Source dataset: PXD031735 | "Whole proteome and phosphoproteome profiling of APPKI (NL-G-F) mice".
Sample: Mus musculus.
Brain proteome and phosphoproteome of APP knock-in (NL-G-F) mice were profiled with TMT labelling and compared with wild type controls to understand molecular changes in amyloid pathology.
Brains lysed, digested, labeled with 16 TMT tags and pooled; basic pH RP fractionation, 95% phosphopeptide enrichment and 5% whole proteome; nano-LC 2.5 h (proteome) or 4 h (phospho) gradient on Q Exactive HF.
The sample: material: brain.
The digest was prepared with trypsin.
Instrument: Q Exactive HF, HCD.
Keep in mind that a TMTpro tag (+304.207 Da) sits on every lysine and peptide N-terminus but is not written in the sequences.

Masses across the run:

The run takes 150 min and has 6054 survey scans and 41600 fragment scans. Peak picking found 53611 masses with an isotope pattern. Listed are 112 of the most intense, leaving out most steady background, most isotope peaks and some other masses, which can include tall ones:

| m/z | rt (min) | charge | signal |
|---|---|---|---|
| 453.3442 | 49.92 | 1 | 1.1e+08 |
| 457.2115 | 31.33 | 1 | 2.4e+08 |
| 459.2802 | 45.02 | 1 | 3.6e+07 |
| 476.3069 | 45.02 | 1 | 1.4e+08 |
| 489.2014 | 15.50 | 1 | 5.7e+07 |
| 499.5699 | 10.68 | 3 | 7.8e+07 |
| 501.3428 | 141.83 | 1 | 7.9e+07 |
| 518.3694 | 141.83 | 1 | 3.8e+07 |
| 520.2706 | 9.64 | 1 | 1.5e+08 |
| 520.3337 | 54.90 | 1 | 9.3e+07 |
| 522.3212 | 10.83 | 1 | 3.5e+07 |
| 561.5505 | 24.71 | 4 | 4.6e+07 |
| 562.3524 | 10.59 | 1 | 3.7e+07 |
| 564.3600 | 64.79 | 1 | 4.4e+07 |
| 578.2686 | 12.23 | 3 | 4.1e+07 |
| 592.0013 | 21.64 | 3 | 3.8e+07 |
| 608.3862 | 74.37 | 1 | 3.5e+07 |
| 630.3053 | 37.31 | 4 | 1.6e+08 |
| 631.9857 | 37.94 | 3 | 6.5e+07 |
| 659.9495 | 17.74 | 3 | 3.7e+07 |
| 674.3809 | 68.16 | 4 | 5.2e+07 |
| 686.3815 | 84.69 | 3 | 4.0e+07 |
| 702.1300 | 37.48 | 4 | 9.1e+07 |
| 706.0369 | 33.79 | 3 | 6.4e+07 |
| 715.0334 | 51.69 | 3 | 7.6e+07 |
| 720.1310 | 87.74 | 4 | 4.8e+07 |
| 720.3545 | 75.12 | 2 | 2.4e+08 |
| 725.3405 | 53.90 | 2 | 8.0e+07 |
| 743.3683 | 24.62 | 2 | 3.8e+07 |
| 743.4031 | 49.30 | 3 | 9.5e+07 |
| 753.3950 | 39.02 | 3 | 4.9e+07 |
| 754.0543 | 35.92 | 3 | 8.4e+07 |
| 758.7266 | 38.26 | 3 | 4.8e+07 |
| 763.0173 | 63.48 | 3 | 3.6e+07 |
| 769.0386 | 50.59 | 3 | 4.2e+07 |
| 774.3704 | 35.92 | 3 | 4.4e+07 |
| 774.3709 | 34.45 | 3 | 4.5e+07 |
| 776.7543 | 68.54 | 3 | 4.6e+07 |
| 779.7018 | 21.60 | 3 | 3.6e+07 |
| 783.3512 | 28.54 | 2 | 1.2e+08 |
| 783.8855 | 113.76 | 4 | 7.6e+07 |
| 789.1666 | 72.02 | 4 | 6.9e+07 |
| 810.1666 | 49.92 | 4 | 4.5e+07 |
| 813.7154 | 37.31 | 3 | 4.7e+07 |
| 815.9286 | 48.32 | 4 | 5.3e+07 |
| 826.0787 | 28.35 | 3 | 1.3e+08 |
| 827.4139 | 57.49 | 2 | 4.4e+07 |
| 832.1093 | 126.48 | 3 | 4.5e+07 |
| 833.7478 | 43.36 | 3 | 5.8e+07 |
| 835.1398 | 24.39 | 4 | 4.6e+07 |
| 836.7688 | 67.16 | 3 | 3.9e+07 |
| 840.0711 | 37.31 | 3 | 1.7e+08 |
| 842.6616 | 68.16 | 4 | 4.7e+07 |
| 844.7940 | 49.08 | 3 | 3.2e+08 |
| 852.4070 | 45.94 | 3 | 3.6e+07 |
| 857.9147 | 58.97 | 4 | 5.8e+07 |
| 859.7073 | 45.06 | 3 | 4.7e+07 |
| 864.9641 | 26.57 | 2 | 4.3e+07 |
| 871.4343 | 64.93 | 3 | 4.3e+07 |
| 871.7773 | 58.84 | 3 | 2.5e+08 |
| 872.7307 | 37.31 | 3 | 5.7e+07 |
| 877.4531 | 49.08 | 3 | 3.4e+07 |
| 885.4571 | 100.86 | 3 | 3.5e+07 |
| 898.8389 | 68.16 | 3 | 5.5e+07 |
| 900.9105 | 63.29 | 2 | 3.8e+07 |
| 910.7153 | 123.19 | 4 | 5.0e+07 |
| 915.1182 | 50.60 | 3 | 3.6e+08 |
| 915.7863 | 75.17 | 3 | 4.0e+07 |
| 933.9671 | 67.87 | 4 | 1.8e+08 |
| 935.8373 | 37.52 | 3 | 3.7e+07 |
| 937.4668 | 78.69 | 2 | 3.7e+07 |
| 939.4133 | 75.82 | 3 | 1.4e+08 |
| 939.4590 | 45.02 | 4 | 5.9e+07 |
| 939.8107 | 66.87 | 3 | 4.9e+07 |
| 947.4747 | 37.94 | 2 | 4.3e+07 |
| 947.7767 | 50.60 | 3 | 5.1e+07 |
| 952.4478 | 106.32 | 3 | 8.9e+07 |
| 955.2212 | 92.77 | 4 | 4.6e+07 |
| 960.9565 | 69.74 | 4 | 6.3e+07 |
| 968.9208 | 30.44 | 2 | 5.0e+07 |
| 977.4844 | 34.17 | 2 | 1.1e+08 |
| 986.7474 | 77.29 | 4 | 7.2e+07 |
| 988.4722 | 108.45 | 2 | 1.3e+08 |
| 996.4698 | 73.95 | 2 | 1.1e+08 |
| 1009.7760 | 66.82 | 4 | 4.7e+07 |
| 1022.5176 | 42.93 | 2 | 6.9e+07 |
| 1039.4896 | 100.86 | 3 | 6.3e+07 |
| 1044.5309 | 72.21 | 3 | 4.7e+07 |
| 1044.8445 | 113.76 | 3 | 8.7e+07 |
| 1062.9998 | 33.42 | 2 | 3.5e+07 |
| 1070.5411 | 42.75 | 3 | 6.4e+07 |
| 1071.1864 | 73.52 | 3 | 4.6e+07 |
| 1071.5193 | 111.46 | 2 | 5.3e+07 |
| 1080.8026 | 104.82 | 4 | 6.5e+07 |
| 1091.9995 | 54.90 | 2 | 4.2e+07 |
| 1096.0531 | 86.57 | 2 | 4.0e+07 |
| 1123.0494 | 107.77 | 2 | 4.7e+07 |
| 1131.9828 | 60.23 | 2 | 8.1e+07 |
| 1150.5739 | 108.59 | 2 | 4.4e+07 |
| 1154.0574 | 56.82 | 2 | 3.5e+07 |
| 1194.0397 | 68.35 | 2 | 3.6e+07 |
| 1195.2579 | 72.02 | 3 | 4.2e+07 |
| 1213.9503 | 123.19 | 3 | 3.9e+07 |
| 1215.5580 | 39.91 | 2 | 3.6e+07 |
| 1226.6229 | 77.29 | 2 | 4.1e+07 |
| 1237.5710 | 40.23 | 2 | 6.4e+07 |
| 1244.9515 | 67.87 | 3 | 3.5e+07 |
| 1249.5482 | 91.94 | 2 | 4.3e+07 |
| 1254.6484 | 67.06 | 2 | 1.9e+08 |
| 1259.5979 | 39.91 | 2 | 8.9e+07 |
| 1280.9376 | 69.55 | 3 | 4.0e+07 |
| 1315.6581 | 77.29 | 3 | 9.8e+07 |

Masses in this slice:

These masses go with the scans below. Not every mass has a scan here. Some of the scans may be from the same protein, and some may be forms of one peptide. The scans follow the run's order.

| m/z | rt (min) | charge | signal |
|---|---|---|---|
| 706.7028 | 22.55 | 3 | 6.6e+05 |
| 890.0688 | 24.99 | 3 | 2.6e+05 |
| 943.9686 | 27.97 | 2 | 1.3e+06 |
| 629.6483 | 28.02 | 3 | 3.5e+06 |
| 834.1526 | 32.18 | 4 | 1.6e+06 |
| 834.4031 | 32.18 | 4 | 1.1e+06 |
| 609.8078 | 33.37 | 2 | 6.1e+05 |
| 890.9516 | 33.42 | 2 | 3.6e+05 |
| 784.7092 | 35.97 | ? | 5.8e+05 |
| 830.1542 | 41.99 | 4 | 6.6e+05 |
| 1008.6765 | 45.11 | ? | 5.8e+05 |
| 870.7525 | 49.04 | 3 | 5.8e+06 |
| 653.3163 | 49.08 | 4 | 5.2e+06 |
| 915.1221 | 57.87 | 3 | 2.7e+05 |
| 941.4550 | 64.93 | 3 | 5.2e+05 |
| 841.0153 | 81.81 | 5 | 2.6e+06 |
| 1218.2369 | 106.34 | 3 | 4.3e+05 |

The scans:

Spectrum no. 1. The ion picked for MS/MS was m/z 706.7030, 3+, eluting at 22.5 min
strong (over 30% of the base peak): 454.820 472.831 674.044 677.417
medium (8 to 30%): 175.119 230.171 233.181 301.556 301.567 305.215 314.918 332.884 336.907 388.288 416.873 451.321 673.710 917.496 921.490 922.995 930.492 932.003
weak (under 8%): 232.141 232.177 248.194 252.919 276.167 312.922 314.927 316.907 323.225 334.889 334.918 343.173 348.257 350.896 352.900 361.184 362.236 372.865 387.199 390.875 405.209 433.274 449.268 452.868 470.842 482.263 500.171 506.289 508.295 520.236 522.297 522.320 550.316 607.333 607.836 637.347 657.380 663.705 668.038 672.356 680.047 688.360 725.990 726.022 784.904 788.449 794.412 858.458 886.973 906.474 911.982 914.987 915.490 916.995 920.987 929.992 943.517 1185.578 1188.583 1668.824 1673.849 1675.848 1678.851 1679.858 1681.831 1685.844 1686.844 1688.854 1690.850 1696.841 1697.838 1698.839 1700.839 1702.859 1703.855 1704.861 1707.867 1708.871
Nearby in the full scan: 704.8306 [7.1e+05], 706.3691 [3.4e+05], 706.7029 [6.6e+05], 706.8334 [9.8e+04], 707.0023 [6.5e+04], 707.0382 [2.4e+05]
Labelled peaks:
ion	m/z
y1 +K	451.321
y3 +PE	677.417
y5 +HE	943.517
y8^2 +TRL	657.380
y11 +TSS(+79.97)	1668.824
b1 +G	362.236
b2 +S	449.268
b3 +T	550.316
b4 +S	637.347
y4-H2O	788.449
b7-H3PO4^2	482.263
b9-H3PO4^2	607.333
b12-H3PO4^2	784.904
a3	522.320
precursor-H3PO4^3	673.710
cleaved tag	305.215
b9-H3PO4^2+i	607.836
precursor-H3PO4^3+i	674.044
Proposed sequence: GSTSS(+79.97)TRLHEPEK as its M+1 isotope (highly likely, 90%); or GSTS(+79.97)STRLHEPEK as its M+1 isotope (less likely, 5%)

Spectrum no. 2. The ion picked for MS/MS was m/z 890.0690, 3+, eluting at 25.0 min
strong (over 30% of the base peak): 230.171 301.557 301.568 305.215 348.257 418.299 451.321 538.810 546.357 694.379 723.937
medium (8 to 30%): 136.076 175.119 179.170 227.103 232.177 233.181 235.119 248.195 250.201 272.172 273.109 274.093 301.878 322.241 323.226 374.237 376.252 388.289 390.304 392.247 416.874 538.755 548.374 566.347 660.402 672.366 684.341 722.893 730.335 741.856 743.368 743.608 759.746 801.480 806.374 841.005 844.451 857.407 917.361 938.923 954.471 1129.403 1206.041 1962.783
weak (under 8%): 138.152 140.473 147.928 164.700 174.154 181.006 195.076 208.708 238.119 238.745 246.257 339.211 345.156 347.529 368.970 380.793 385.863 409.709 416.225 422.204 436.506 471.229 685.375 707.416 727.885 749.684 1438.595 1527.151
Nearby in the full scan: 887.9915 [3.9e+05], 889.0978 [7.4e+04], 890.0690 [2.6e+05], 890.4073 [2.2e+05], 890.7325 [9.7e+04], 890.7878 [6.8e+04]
Labelled peaks:
ion	m/z
y1 +K	451.321
y2 +D	566.347
y6	954.471
y9^2 +REQ	684.341
y10^2 +D	741.856
y11^2 +E	806.374
b1 +L	418.299
b2 +Q	546.357
b3 +N	660.402
b5-H3PO4	844.451
a1	390.304
precursor-H3PO4^3	857.407
int(REQG)	471.229
cleaved tag	305.215
Proposed sequence: LQNS(+79.97)DDEDREQGSDEDK (almost certain, 99%)

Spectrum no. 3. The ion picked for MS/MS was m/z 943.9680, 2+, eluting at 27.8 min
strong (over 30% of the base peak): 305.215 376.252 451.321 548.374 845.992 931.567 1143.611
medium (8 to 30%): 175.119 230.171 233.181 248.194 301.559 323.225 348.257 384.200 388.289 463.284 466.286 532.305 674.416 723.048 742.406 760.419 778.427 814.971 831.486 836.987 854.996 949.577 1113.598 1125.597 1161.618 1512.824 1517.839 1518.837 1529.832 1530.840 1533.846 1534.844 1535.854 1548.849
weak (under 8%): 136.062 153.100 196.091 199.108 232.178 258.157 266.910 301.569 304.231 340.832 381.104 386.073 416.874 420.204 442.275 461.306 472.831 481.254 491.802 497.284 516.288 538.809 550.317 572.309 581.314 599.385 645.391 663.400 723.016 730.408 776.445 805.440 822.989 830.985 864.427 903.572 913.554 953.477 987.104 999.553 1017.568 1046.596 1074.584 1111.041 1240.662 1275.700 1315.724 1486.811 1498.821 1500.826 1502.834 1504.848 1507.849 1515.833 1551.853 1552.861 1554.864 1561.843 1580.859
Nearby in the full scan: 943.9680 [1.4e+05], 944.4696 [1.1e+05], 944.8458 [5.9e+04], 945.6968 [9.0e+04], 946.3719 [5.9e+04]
Labelled peaks:
ion	m/z
y1 +K	451.321
y2 +P	548.374
b1 +A	376.252
b2 +S	463.284
y4-H3PO4	674.416
y6-H3PO4	931.567
y6-H3PO4^2	466.286
y7-H3PO4	1046.596
b3-H3PO4	532.305
b4-H3PO4	645.391
b5-H3PO4	760.419
b7-H3PO4	1017.568
b8-H3PO4	1074.584
a1	348.257
cleaved tag	305.215
Proposed sequence: ASS(+79.97)LDTRGS(+79.97)PK (highly likely, 85%); or ASSLDT(+79.97)RGS(+79.97)PK (less likely, 10%)

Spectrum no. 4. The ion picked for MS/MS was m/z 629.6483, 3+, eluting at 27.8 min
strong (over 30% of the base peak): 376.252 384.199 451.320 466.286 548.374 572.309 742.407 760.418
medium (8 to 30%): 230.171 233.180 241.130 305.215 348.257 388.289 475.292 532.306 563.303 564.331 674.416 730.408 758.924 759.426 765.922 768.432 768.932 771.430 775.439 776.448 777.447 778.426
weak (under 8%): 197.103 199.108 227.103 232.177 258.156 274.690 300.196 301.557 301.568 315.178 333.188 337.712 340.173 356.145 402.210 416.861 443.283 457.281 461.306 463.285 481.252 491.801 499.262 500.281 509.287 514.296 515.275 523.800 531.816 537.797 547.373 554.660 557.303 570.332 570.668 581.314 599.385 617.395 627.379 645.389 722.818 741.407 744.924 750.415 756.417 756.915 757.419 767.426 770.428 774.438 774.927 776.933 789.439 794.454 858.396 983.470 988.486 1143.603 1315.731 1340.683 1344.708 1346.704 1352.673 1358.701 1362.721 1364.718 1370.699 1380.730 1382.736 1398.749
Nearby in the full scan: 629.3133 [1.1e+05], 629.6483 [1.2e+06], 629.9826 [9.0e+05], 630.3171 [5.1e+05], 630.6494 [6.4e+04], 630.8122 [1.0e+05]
The same neutral mass as scan 3, in a different charge state and at about the same time. Shared peaks include scan 3's b1, b2, y1 and y2.
Labelled peaks:
ion	m/z
y1 +K	451.320
y2 +P	548.374
y2^2	274.690
y6^2	515.275
b1 +A	376.252
b2 +S	463.285
b5 +S(+79.97)LD	858.396
y3-H3PO4	617.395
y4-H3PO4	674.416
y4-H3PO4^2	337.712
y6-H3PO4^2	466.286
y7-H3PO4^2	523.800
b3-H3PO4	532.306
b4-H3PO4	645.389
b5-H3PO4	760.418
b7-H3PO4^2	509.287
b8-H3PO4^2	537.797
a1	348.257
int(TRG)	315.178
cleaved tag	305.215
Proposed sequence: ASS(+79.97)LDTRGS(+79.97)PK (almost certain, 98%)

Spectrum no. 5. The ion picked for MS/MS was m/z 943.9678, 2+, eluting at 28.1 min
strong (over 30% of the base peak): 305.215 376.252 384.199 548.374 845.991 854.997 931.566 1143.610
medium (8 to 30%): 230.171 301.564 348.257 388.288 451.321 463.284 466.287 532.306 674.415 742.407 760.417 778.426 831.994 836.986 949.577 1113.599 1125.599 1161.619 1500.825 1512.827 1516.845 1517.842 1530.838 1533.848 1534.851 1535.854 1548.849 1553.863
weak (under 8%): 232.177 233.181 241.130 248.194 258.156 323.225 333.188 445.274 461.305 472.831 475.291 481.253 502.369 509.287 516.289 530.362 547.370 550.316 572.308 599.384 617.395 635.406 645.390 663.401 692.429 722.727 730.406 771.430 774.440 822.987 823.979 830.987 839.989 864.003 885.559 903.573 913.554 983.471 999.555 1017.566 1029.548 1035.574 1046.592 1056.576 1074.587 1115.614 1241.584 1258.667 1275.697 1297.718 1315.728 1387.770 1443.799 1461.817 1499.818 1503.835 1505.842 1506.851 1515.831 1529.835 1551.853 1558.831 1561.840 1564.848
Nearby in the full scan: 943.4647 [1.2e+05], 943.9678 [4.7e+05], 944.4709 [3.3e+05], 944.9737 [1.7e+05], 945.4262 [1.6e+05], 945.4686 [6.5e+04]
Same precursor as scan 3 and at about the same time. Shared peaks include that scan's b1, b2, y1 and y2.
Labelled peaks:
ion	m/z
y1 +K	451.321
y2 +P	548.374
y6	1029.548
b1 +A	376.252
b2 +S	463.284
y2-H2O	530.362
y3-H3PO4	617.395
y4-H3PO4	674.415
y6-H3PO4	931.566
y6-H3PO4^2	466.287
y7-H3PO4	1046.592
b2-H2O	445.274
b3-H3PO4	532.306
b4-H3PO4	645.390
b5-H3PO4	760.417
b7-H3PO4	1017.566
b7-H3PO4^2	509.287
b8-H3PO4	1074.587
b9-H3PO4	1241.584
a1	348.257
cleaved tag	305.215
Proposed sequence: ASS(+79.97)LDTRGS(+79.97)PK (highly likely, 95%)

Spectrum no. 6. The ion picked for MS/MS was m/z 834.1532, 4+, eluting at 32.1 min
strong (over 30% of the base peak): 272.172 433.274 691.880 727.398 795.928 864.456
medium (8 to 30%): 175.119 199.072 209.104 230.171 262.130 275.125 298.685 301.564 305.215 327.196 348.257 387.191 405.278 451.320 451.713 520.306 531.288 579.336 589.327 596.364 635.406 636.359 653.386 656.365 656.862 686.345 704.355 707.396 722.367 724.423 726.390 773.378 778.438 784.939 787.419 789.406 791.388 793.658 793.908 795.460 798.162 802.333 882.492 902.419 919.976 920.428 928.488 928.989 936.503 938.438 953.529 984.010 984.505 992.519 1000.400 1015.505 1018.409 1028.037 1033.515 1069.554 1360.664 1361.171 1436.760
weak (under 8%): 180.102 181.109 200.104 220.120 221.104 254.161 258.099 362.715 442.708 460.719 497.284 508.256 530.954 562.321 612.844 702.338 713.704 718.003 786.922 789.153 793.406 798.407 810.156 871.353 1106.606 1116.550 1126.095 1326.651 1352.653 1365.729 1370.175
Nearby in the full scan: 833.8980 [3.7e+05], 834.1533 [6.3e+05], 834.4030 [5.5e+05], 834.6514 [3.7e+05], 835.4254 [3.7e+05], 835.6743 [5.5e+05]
Labelled peaks:
ion	m/z
y1 +R	175.119
y2 +P	272.172
y5 +PAR	596.364
y5^2	298.685
y6 +G	653.386
y6^2	327.196
y7 +A	724.423
y7^2	362.715
y8 +A	795.460
y9 +S	882.492
y10 +A	953.529
y12^2 +GL	562.321
y13^2 +T	612.844
y14^2 +S	656.365
y15^2 +A	691.880
y16^2 +A	727.398
y17^2 +H	795.928
y17^3	530.954
y18^2 +H	864.456
y19^2 +Q	928.488
y20^2 +Q	992.519
y21^2 +A	1028.037
y27^3	938.438
b1 +Q	433.274
b2 +S	520.306
b4 +S(+79.97)D	802.333
b6 +SE	1018.409
y2-H2O	254.161
y5-NH3	579.336
y6-NH3	636.359
y7-NH3	707.396
y8-NH3	778.438
y10-NH3	936.503
y12-NH3	1106.606
y15-NH3	1365.729
y16-NH3	1436.760
y17-H2O^2	786.922
y17-NH3^2	787.419
y19-NH3^2	919.976
y20-NH3^2	984.010
b3-H3PO4	589.327
b4-H3PO4	704.355
b5-H3PO4	791.388
b5-H2O	871.353
b6-H3PO4	920.428
b6-H2O	1000.400
b7-H3PO4	1033.515
a1	405.278
int(HA-CO)	181.109
int(AQ)	200.104
int(HA)	209.104
int(HH)	275.125
cleaved tag	305.215
y17^3+i	531.288
y14^2+i	656.862
y19^2+i	928.989
y20-NH3^2+i	984.505
Proposed sequence: QSS(+79.97)DSELM(+15.99)AQQHHAASTGLASAAGPARPR as its M+1 isotope (highly likely, 90%)

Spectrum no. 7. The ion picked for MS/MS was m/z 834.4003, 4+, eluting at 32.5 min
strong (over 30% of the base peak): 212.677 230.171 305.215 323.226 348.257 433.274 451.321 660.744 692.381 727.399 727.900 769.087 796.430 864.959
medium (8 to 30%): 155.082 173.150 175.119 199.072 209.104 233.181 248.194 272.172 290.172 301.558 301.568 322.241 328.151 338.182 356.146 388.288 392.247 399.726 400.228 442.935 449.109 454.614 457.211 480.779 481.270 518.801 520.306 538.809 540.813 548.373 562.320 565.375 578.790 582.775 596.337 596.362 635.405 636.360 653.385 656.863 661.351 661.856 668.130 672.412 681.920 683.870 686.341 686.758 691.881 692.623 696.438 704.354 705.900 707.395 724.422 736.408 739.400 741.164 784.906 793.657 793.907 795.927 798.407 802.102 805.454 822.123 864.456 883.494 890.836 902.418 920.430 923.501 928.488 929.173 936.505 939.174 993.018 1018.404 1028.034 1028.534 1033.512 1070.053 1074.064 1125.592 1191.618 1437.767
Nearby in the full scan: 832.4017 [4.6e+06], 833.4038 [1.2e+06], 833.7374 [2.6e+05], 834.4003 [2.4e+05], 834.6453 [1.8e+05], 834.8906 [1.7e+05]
Labelled peaks:
ion	m/z
y1 +R	175.119
y2 +P	272.172
y5 +PAR	596.362
y6 +G	653.385
y7 +A	724.422
y12^2	562.320
y15^2 +AST	691.881
y16^2 +A	727.399
y17^2 +H	795.927
y18^2 +H	864.456
y19^2 +Q	928.488
y21^2 +AQ	1028.034
b1 +Q	433.274
b2 +S	520.306
b6	1018.404
y5-NH3^2	290.172
y6-NH3	636.360
y7-NH3	707.395
y10-NH3	936.505
b4-H3PO4	704.354
b6-H3PO4	920.430
b7-H3PO4	1033.512
cleaved tag	305.215
y15^2+i	692.381
y16^2+i	727.900
y17^2+i	796.430
y18^2+i	864.959
y21^2+i	1028.534
Proposed sequence: QSS(+79.97)DSELM(+15.99)AQQHHAASTGLASAAGPARPR as its M+2 isotope (more likely than not, 75%); or QSSDS(+79.97)ELM(+15.99)AQQHHAASTGLASAAGPARPR as its M+2 isotope (less likely, 15%)

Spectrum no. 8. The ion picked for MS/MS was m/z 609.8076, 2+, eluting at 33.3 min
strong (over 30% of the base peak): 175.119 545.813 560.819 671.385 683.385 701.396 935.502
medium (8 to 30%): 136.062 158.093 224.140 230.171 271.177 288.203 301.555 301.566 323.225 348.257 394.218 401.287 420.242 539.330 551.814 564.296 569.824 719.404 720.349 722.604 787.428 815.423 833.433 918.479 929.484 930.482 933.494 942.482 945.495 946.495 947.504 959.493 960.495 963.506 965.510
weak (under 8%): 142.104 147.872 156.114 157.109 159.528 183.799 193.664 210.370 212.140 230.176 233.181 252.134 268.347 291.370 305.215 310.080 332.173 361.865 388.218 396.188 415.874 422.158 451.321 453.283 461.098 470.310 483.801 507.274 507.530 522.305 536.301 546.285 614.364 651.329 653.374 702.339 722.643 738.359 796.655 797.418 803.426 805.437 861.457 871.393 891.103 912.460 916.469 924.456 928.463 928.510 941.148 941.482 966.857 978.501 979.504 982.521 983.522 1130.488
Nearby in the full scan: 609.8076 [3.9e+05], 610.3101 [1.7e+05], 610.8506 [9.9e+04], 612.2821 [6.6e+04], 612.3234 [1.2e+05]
Labelled peaks:
ion	m/z
y1 +R	175.119
y2 +I	288.203
y3 +L	401.287
b1 +D	420.242
b2 +S	507.274
b3 +G	564.296
b4 +S	651.329
y1-H2O	157.109
y1-NH3	158.093
y2-NH3	271.177
y4-H3PO4	470.310
y6-H3PO4	614.364
y7-H3PO4	701.396
b3-H2O	546.285
b5-H3PO4	720.349
b6-H3PO4	833.433
a3	536.301
precursor-H3PO4^2	560.819
cleaved tag	305.215
Proposed sequence: DSGSS(+79.97)LIR (almost certain, 99%)

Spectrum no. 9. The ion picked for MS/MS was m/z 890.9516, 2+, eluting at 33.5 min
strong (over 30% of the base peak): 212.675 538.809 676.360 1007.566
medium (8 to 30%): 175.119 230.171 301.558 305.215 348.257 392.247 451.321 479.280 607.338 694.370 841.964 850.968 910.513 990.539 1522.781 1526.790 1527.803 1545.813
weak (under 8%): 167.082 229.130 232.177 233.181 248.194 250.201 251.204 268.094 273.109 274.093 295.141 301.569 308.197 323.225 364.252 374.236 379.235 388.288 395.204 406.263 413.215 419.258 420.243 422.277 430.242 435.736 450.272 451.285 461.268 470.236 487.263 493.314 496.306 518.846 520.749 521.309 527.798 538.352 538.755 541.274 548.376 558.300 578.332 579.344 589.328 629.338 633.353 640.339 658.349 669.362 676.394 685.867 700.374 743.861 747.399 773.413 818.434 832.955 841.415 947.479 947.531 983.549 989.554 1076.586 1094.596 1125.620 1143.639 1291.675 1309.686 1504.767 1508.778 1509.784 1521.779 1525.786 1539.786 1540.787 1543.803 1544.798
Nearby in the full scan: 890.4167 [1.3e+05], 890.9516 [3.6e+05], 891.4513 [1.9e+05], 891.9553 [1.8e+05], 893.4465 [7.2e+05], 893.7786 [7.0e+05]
Labelled peaks:
ion	m/z
y1 +R	175.119
y4 +PSA	430.242
y5 +G	487.263
y6 +A	558.300
y7 +A	629.338
y8 +A	700.374
y10 +PL	910.513
y11 +P	1007.566
b1 +S	392.247
b2 +S	479.280
b3 +Q	607.338
y2-NH3	229.130
y4-NH3	413.215
y5-NH3	470.236
y6-NH3	541.274
y11-H2O	989.554
y11-NH3	990.539
y12-H3PO4	1076.586
y14-H3PO4	1291.675
b2-H2O	461.268
b3-H2O	589.328
b4-H3PO4	676.360
b5-H3PO4	773.413
b7-H3PO4	983.549
b9-H3PO4	1125.620
a1	364.252
a2	451.285
a3	579.344
precursor-H3PO4^2	841.964
int(PPL)	308.197
int(PPLA)	379.235
int(PPLAA)	450.272
int(PPLAAA)	521.309
cleaved tag	305.215
Proposed sequence: SSQS(+79.97)PPLAAAGPSAR (almost certain, 99%)

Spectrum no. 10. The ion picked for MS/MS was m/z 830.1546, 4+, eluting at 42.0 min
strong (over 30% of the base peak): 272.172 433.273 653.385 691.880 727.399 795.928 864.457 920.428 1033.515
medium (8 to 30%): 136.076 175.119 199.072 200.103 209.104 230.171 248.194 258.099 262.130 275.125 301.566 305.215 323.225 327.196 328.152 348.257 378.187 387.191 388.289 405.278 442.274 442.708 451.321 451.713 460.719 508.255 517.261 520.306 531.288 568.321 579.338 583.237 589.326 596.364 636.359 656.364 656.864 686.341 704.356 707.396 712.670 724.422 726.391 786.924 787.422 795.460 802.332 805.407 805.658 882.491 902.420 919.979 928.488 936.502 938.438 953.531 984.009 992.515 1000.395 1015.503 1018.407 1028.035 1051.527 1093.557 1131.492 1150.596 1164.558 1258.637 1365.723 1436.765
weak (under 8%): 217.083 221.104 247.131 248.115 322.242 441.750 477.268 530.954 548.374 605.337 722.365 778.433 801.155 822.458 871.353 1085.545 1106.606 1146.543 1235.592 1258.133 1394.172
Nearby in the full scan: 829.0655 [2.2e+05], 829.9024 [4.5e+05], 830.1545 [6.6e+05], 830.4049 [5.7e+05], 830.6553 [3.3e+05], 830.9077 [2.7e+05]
Labelled peaks:
ion	m/z
y1 +R	175.119
y2 +P	272.172
y5 +PAR	596.364
y6 +G	653.385
y6^2	327.196
y7 +A	724.422
y8 +A	795.460
y9 +S	882.491
y9^2	441.750
y10 +A	953.531
y10^2	477.268
y14^2	656.364
y15^2 +A	691.880
y16^2 +A	727.399
y17^2 +H	795.928
y17^3	530.954
y18^2 +H	864.457
y19^2 +Q	928.488
y20^2 +Q	992.515
y21^2 +A	1028.035
y22^2 +M	1093.557
y25^2 +SEL	1258.133
b1 +Q	433.273
b2 +S	520.306
b4 +S(+79.97)D	802.332
b6 +SE	1018.407
b7 +L	1131.492
y5-NH3	579.338
y6-NH3	636.359
y7-NH3	707.396
y8-NH3	778.433
y10-NH3	936.502
y12-NH3	1106.606
y15-NH3	1365.723
y16-NH3	1436.765
y17-H2O^2	786.924
y17-NH3^2	787.422
y19-NH3^2	919.979
y20-NH3^2	984.009
b3-H3PO4	589.326
b4-H3PO4	704.356
b5-H2O	871.353
b6-H3PO4	920.428
b6-H2O	1000.395
b7-H3PO4	1033.515
b8-H3PO4	1164.558
b9-H3PO4	1235.592
a1	405.278
precursor-H3PO4^4	805.407
int(SE-H2O)	199.072
int(AQ)	200.103
int(HA)	209.104
int(SE)	217.083
int(HH-CO)	247.131
int(HH)	275.125
cleaved tag	305.215
y17^3+i	531.288
y14^2+i	656.864
precursor-H3PO4^4+i	805.658
y25^2+i	1258.637
Proposed sequence: QSS(+79.97)DSELMAQQHHAASTGLASAAGPARPR as its M+1 isotope (highly likely, 90%); or QS(+79.97)SDSELMAQQHHAASTGLASAAGPARPR as its M+1 isotope (less likely, 5%)

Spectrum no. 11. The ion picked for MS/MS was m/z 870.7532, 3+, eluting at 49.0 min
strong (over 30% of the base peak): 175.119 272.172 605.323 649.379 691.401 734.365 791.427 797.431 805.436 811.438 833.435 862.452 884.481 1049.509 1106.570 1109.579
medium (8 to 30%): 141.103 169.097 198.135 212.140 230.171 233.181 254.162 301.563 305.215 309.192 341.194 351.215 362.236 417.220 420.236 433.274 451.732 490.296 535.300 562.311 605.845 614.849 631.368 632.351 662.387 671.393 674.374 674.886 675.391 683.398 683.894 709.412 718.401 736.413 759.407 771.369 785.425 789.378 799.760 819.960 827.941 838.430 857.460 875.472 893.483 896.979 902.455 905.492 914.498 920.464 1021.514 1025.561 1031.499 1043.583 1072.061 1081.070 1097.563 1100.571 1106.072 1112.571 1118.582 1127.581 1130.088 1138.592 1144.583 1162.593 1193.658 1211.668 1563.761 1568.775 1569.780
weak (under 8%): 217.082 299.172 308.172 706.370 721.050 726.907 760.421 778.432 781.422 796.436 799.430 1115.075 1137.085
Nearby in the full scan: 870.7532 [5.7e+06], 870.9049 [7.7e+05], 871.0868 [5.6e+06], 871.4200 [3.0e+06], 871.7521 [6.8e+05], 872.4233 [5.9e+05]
Labelled peaks:
ion	m/z
y1 +R	175.119
y2 +P	272.172
y6	789.378
b1 +G	362.236
b2 +A	433.274
b3 +G	490.296
b4 +D	605.323
b5 +E	734.365
b6 +V	833.435
b7 +S	920.464
b8 +E	1049.509
b9 +L	1162.593
b14^2	827.941
y2-H2O	254.162
y3-H3PO4	341.194
y6-H3PO4	691.401
y6-H2O	771.369
b7-H2O	902.455
b8-H2O	1031.499
b9-H2O	1144.583
b15-H3PO4^2	862.452
a5	706.370
a6	805.436
a8	1021.514
int(PPR)	351.215
cleaved tag	305.215
Proposed sequence: GAGDEVSELPAPARS(+79.97)PPRS(+79.97)PR (almost certain, 99%)

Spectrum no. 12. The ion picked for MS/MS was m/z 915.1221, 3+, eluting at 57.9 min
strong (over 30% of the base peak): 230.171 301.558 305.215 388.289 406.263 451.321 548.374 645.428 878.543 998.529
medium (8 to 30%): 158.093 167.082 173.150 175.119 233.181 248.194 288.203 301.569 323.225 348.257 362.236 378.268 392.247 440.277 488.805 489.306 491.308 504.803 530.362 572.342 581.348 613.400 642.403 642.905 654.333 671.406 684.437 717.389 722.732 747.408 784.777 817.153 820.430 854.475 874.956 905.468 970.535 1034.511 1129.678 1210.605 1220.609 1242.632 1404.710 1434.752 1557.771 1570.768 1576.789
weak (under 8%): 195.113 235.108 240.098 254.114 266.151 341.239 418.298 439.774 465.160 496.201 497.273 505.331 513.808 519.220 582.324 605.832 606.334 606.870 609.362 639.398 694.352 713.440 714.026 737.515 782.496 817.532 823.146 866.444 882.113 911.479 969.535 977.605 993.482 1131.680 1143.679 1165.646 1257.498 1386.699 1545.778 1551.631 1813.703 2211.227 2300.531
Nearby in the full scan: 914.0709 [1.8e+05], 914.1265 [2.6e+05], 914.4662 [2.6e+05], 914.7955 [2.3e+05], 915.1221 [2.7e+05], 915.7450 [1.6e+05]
Labelled peaks:
ion	m/z
y1 +R	175.119
y7	717.389
y9 +TS	905.468
y10 +E	1034.511
y12 +SV	1220.609
y14 +TL	1434.752
b1 +S	392.247
y1-NH3	158.093
b4-H3PO4^2	504.803
b6-H3PO4^2	605.832
cleaved tag	305.215
b6-H3PO4^2+i	606.334
Proposed sequence: SKS(+79.97)DSDTLSVETSPSSVATR as its M+1 isotope (about even, 50%); or SKSDS(+79.97)DTLSVETSPSSVATR as its M+1 isotope (less likely, 30%)

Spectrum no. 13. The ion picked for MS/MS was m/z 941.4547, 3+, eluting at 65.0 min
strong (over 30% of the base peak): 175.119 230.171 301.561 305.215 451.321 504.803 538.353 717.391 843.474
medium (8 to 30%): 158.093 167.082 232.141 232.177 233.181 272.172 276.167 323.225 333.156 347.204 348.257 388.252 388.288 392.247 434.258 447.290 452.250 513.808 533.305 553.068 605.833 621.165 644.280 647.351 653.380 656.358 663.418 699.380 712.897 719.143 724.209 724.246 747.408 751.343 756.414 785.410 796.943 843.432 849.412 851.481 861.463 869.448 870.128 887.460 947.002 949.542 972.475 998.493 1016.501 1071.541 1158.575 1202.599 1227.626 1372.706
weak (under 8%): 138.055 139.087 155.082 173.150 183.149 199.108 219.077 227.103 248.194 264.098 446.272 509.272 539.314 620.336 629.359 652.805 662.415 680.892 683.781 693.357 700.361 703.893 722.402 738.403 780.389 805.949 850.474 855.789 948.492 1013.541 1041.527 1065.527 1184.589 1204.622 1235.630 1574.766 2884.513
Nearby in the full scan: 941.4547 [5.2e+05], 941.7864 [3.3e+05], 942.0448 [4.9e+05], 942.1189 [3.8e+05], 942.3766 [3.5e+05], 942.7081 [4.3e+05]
Labelled peaks:
ion	m/z
y1 +R	175.119
y2 +T	276.167
y3 +A	347.204
y4 +V	446.272
y5 +S	533.305
y6 +S	620.336
y7 +P	717.391
b1 +S	392.247
y1-NH3	158.093
y7-H2O	699.380
y7-NH3	700.361
y9-H3PO4	887.460
y10-H3PO4	1016.501
y12-H3PO4	1202.599
b3-H3PO4^2	447.290
b4-H3PO4^2	504.803
b6-H3PO4^2	605.833
b7-H3PO4^2	656.358
b8-H3PO4^2	712.897
b9-H3PO4^2	756.414
b10-H3PO4^2	805.949
cleaved tag	305.215
Proposed sequence: SKS(+79.97)DSDTLSVETS(+79.97)PSSVATR (more likely than not, 75%); or SKS(+79.97)DSDTLSVET(+79.97)SPSSVATR (less likely, 10%); or SKSDS(+79.97)DTLSVETS(+79.97)PSSVATR (less likely, 5%)

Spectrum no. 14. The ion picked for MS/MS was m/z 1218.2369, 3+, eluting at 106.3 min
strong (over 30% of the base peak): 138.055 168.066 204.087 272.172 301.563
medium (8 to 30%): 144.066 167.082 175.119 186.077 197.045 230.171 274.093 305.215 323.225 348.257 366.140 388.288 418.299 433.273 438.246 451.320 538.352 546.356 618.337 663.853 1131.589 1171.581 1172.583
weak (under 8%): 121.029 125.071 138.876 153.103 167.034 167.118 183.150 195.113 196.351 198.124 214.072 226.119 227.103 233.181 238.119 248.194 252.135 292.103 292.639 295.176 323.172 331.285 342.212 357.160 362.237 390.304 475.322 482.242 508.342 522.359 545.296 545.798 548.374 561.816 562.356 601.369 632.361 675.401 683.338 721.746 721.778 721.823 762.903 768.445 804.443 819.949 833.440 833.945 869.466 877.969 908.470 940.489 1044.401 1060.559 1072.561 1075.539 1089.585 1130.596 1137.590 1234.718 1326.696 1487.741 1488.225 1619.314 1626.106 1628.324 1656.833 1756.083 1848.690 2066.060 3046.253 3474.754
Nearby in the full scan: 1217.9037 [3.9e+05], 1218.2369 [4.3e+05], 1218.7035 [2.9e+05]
Labelled peaks:
ion	m/z
y1 +R	175.119
y2 +P	272.172
b1 +L	418.299
b2 +G	475.322
b3 +A	546.356
b4 +E	675.401
b5 +E	804.443
b7 +ER	1089.585
b7^2	545.296
y4-H3PO4	438.246
b7-NH3	1072.561
b10-H3PO4	1326.696
b10-H3PO4^2	663.853
b13-H3PO4^2	833.440
a1	390.304
cleaved tag	305.215
b7^2+i	545.798
b13-H3PO4^2+i	833.945
Proposed sequence: LGAEEERPGT(+79.97)PELAPAPMQAAAVAEPM(+15.99)PS(+79.97)PR as its M+2 isotope (about even, 50%); or LGAEEERPGT(+79.97)PELAPAPM(+15.99)QAAAVAEPMPS(+79.97)PR as its M+2 isotope (less likely, 35%); or LGAEEERPGT(+79.97)PELAPAPM(+15.99)Q(+0.98)AAAVAEPMPS(+79.97)PR as its M+1 isotope (less likely, 5%)

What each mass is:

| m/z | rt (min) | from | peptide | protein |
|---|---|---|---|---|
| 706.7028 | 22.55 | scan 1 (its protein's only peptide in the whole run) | GSTSS(+79.97)TRLHEPEK as its M+1 isotope (site uncertain) | Sirpa (rests on one peptide) |
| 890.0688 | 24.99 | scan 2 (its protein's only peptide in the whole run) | LQNS(+79.97)DDEDREQGSDEDK | Leo1 (rests on one peptide) |
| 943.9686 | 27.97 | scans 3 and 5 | ASS(+79.97)LDTRGS(+79.97)PK | Cbarp |
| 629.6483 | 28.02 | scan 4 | ASS(+79.97)LDTRGS(+79.97)PK | Cbarp |
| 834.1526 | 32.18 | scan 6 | QSS(+79.97)DSELM(+15.99)AQQHHAASTGLASAAGPARPR as its M+1 isotope | Shank3 |
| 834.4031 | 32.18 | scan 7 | QSS(+79.97)DSELM(+15.99)AQQHHAASTGLASAAGPARPR as its M+2 isotope (site uncertain) | Shank3 |
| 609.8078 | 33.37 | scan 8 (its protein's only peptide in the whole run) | DSGSS(+79.97)LIR | Abcb1a (rests on one peptide) |
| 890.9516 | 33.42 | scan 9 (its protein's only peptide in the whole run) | SSQS(+79.97)PPLAAAGPSAR | Ttc3 (rests on one peptide) |
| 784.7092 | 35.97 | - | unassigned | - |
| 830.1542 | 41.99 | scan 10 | QSS(+79.97)DSELMAQQHHAASTGLASAAGPARPR as its M+1 isotope (site uncertain) | Shank3 |
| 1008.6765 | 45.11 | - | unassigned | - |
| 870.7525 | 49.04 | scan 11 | GAGDEVSELPAPARS(+79.97)PPRS(+79.97)PR | Cbarp |
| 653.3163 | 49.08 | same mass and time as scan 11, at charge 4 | GAGDEVSELPAPARS(+79.97)PPRS(+79.97)PR | Cbarp |
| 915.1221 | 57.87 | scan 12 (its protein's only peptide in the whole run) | SKS(+79.97)DSDTLSVETSPSSVATR as its M+1 isotope (only a guess) | Dnmt1, if the peptide is right (rests on one peptide) |
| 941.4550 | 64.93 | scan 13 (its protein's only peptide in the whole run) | SKS(+79.97)DSDTLSVETS(+79.97)PSSVATR (site uncertain) | Dnmt1 (rests on one peptide) |
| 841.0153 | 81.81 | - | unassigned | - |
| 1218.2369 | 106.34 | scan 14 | LGAEEERPGT(+79.97)PELAPAPMQAAAVAEPM(+15.99)PS(+79.97)PR as its M+2 isotope (modification uncertain) | Shank3 |

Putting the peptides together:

- Scans 3, 4, 5 and 11: 2 peptides of Voltage-dependent calcium channel beta subunit-associated regulatory protein (Cbarp, Q66L44). These scans cover residues 311-321 and 506-526 of its 698 residues.
- Scans 6, 7, 10 and 14: 2 peptides of SH3 and multiple ankyrin repeat domains protein 3 (Shank3, Q4ACU6). These scans cover residues 1225-1255 and 1436-1464 of its 1730 residues.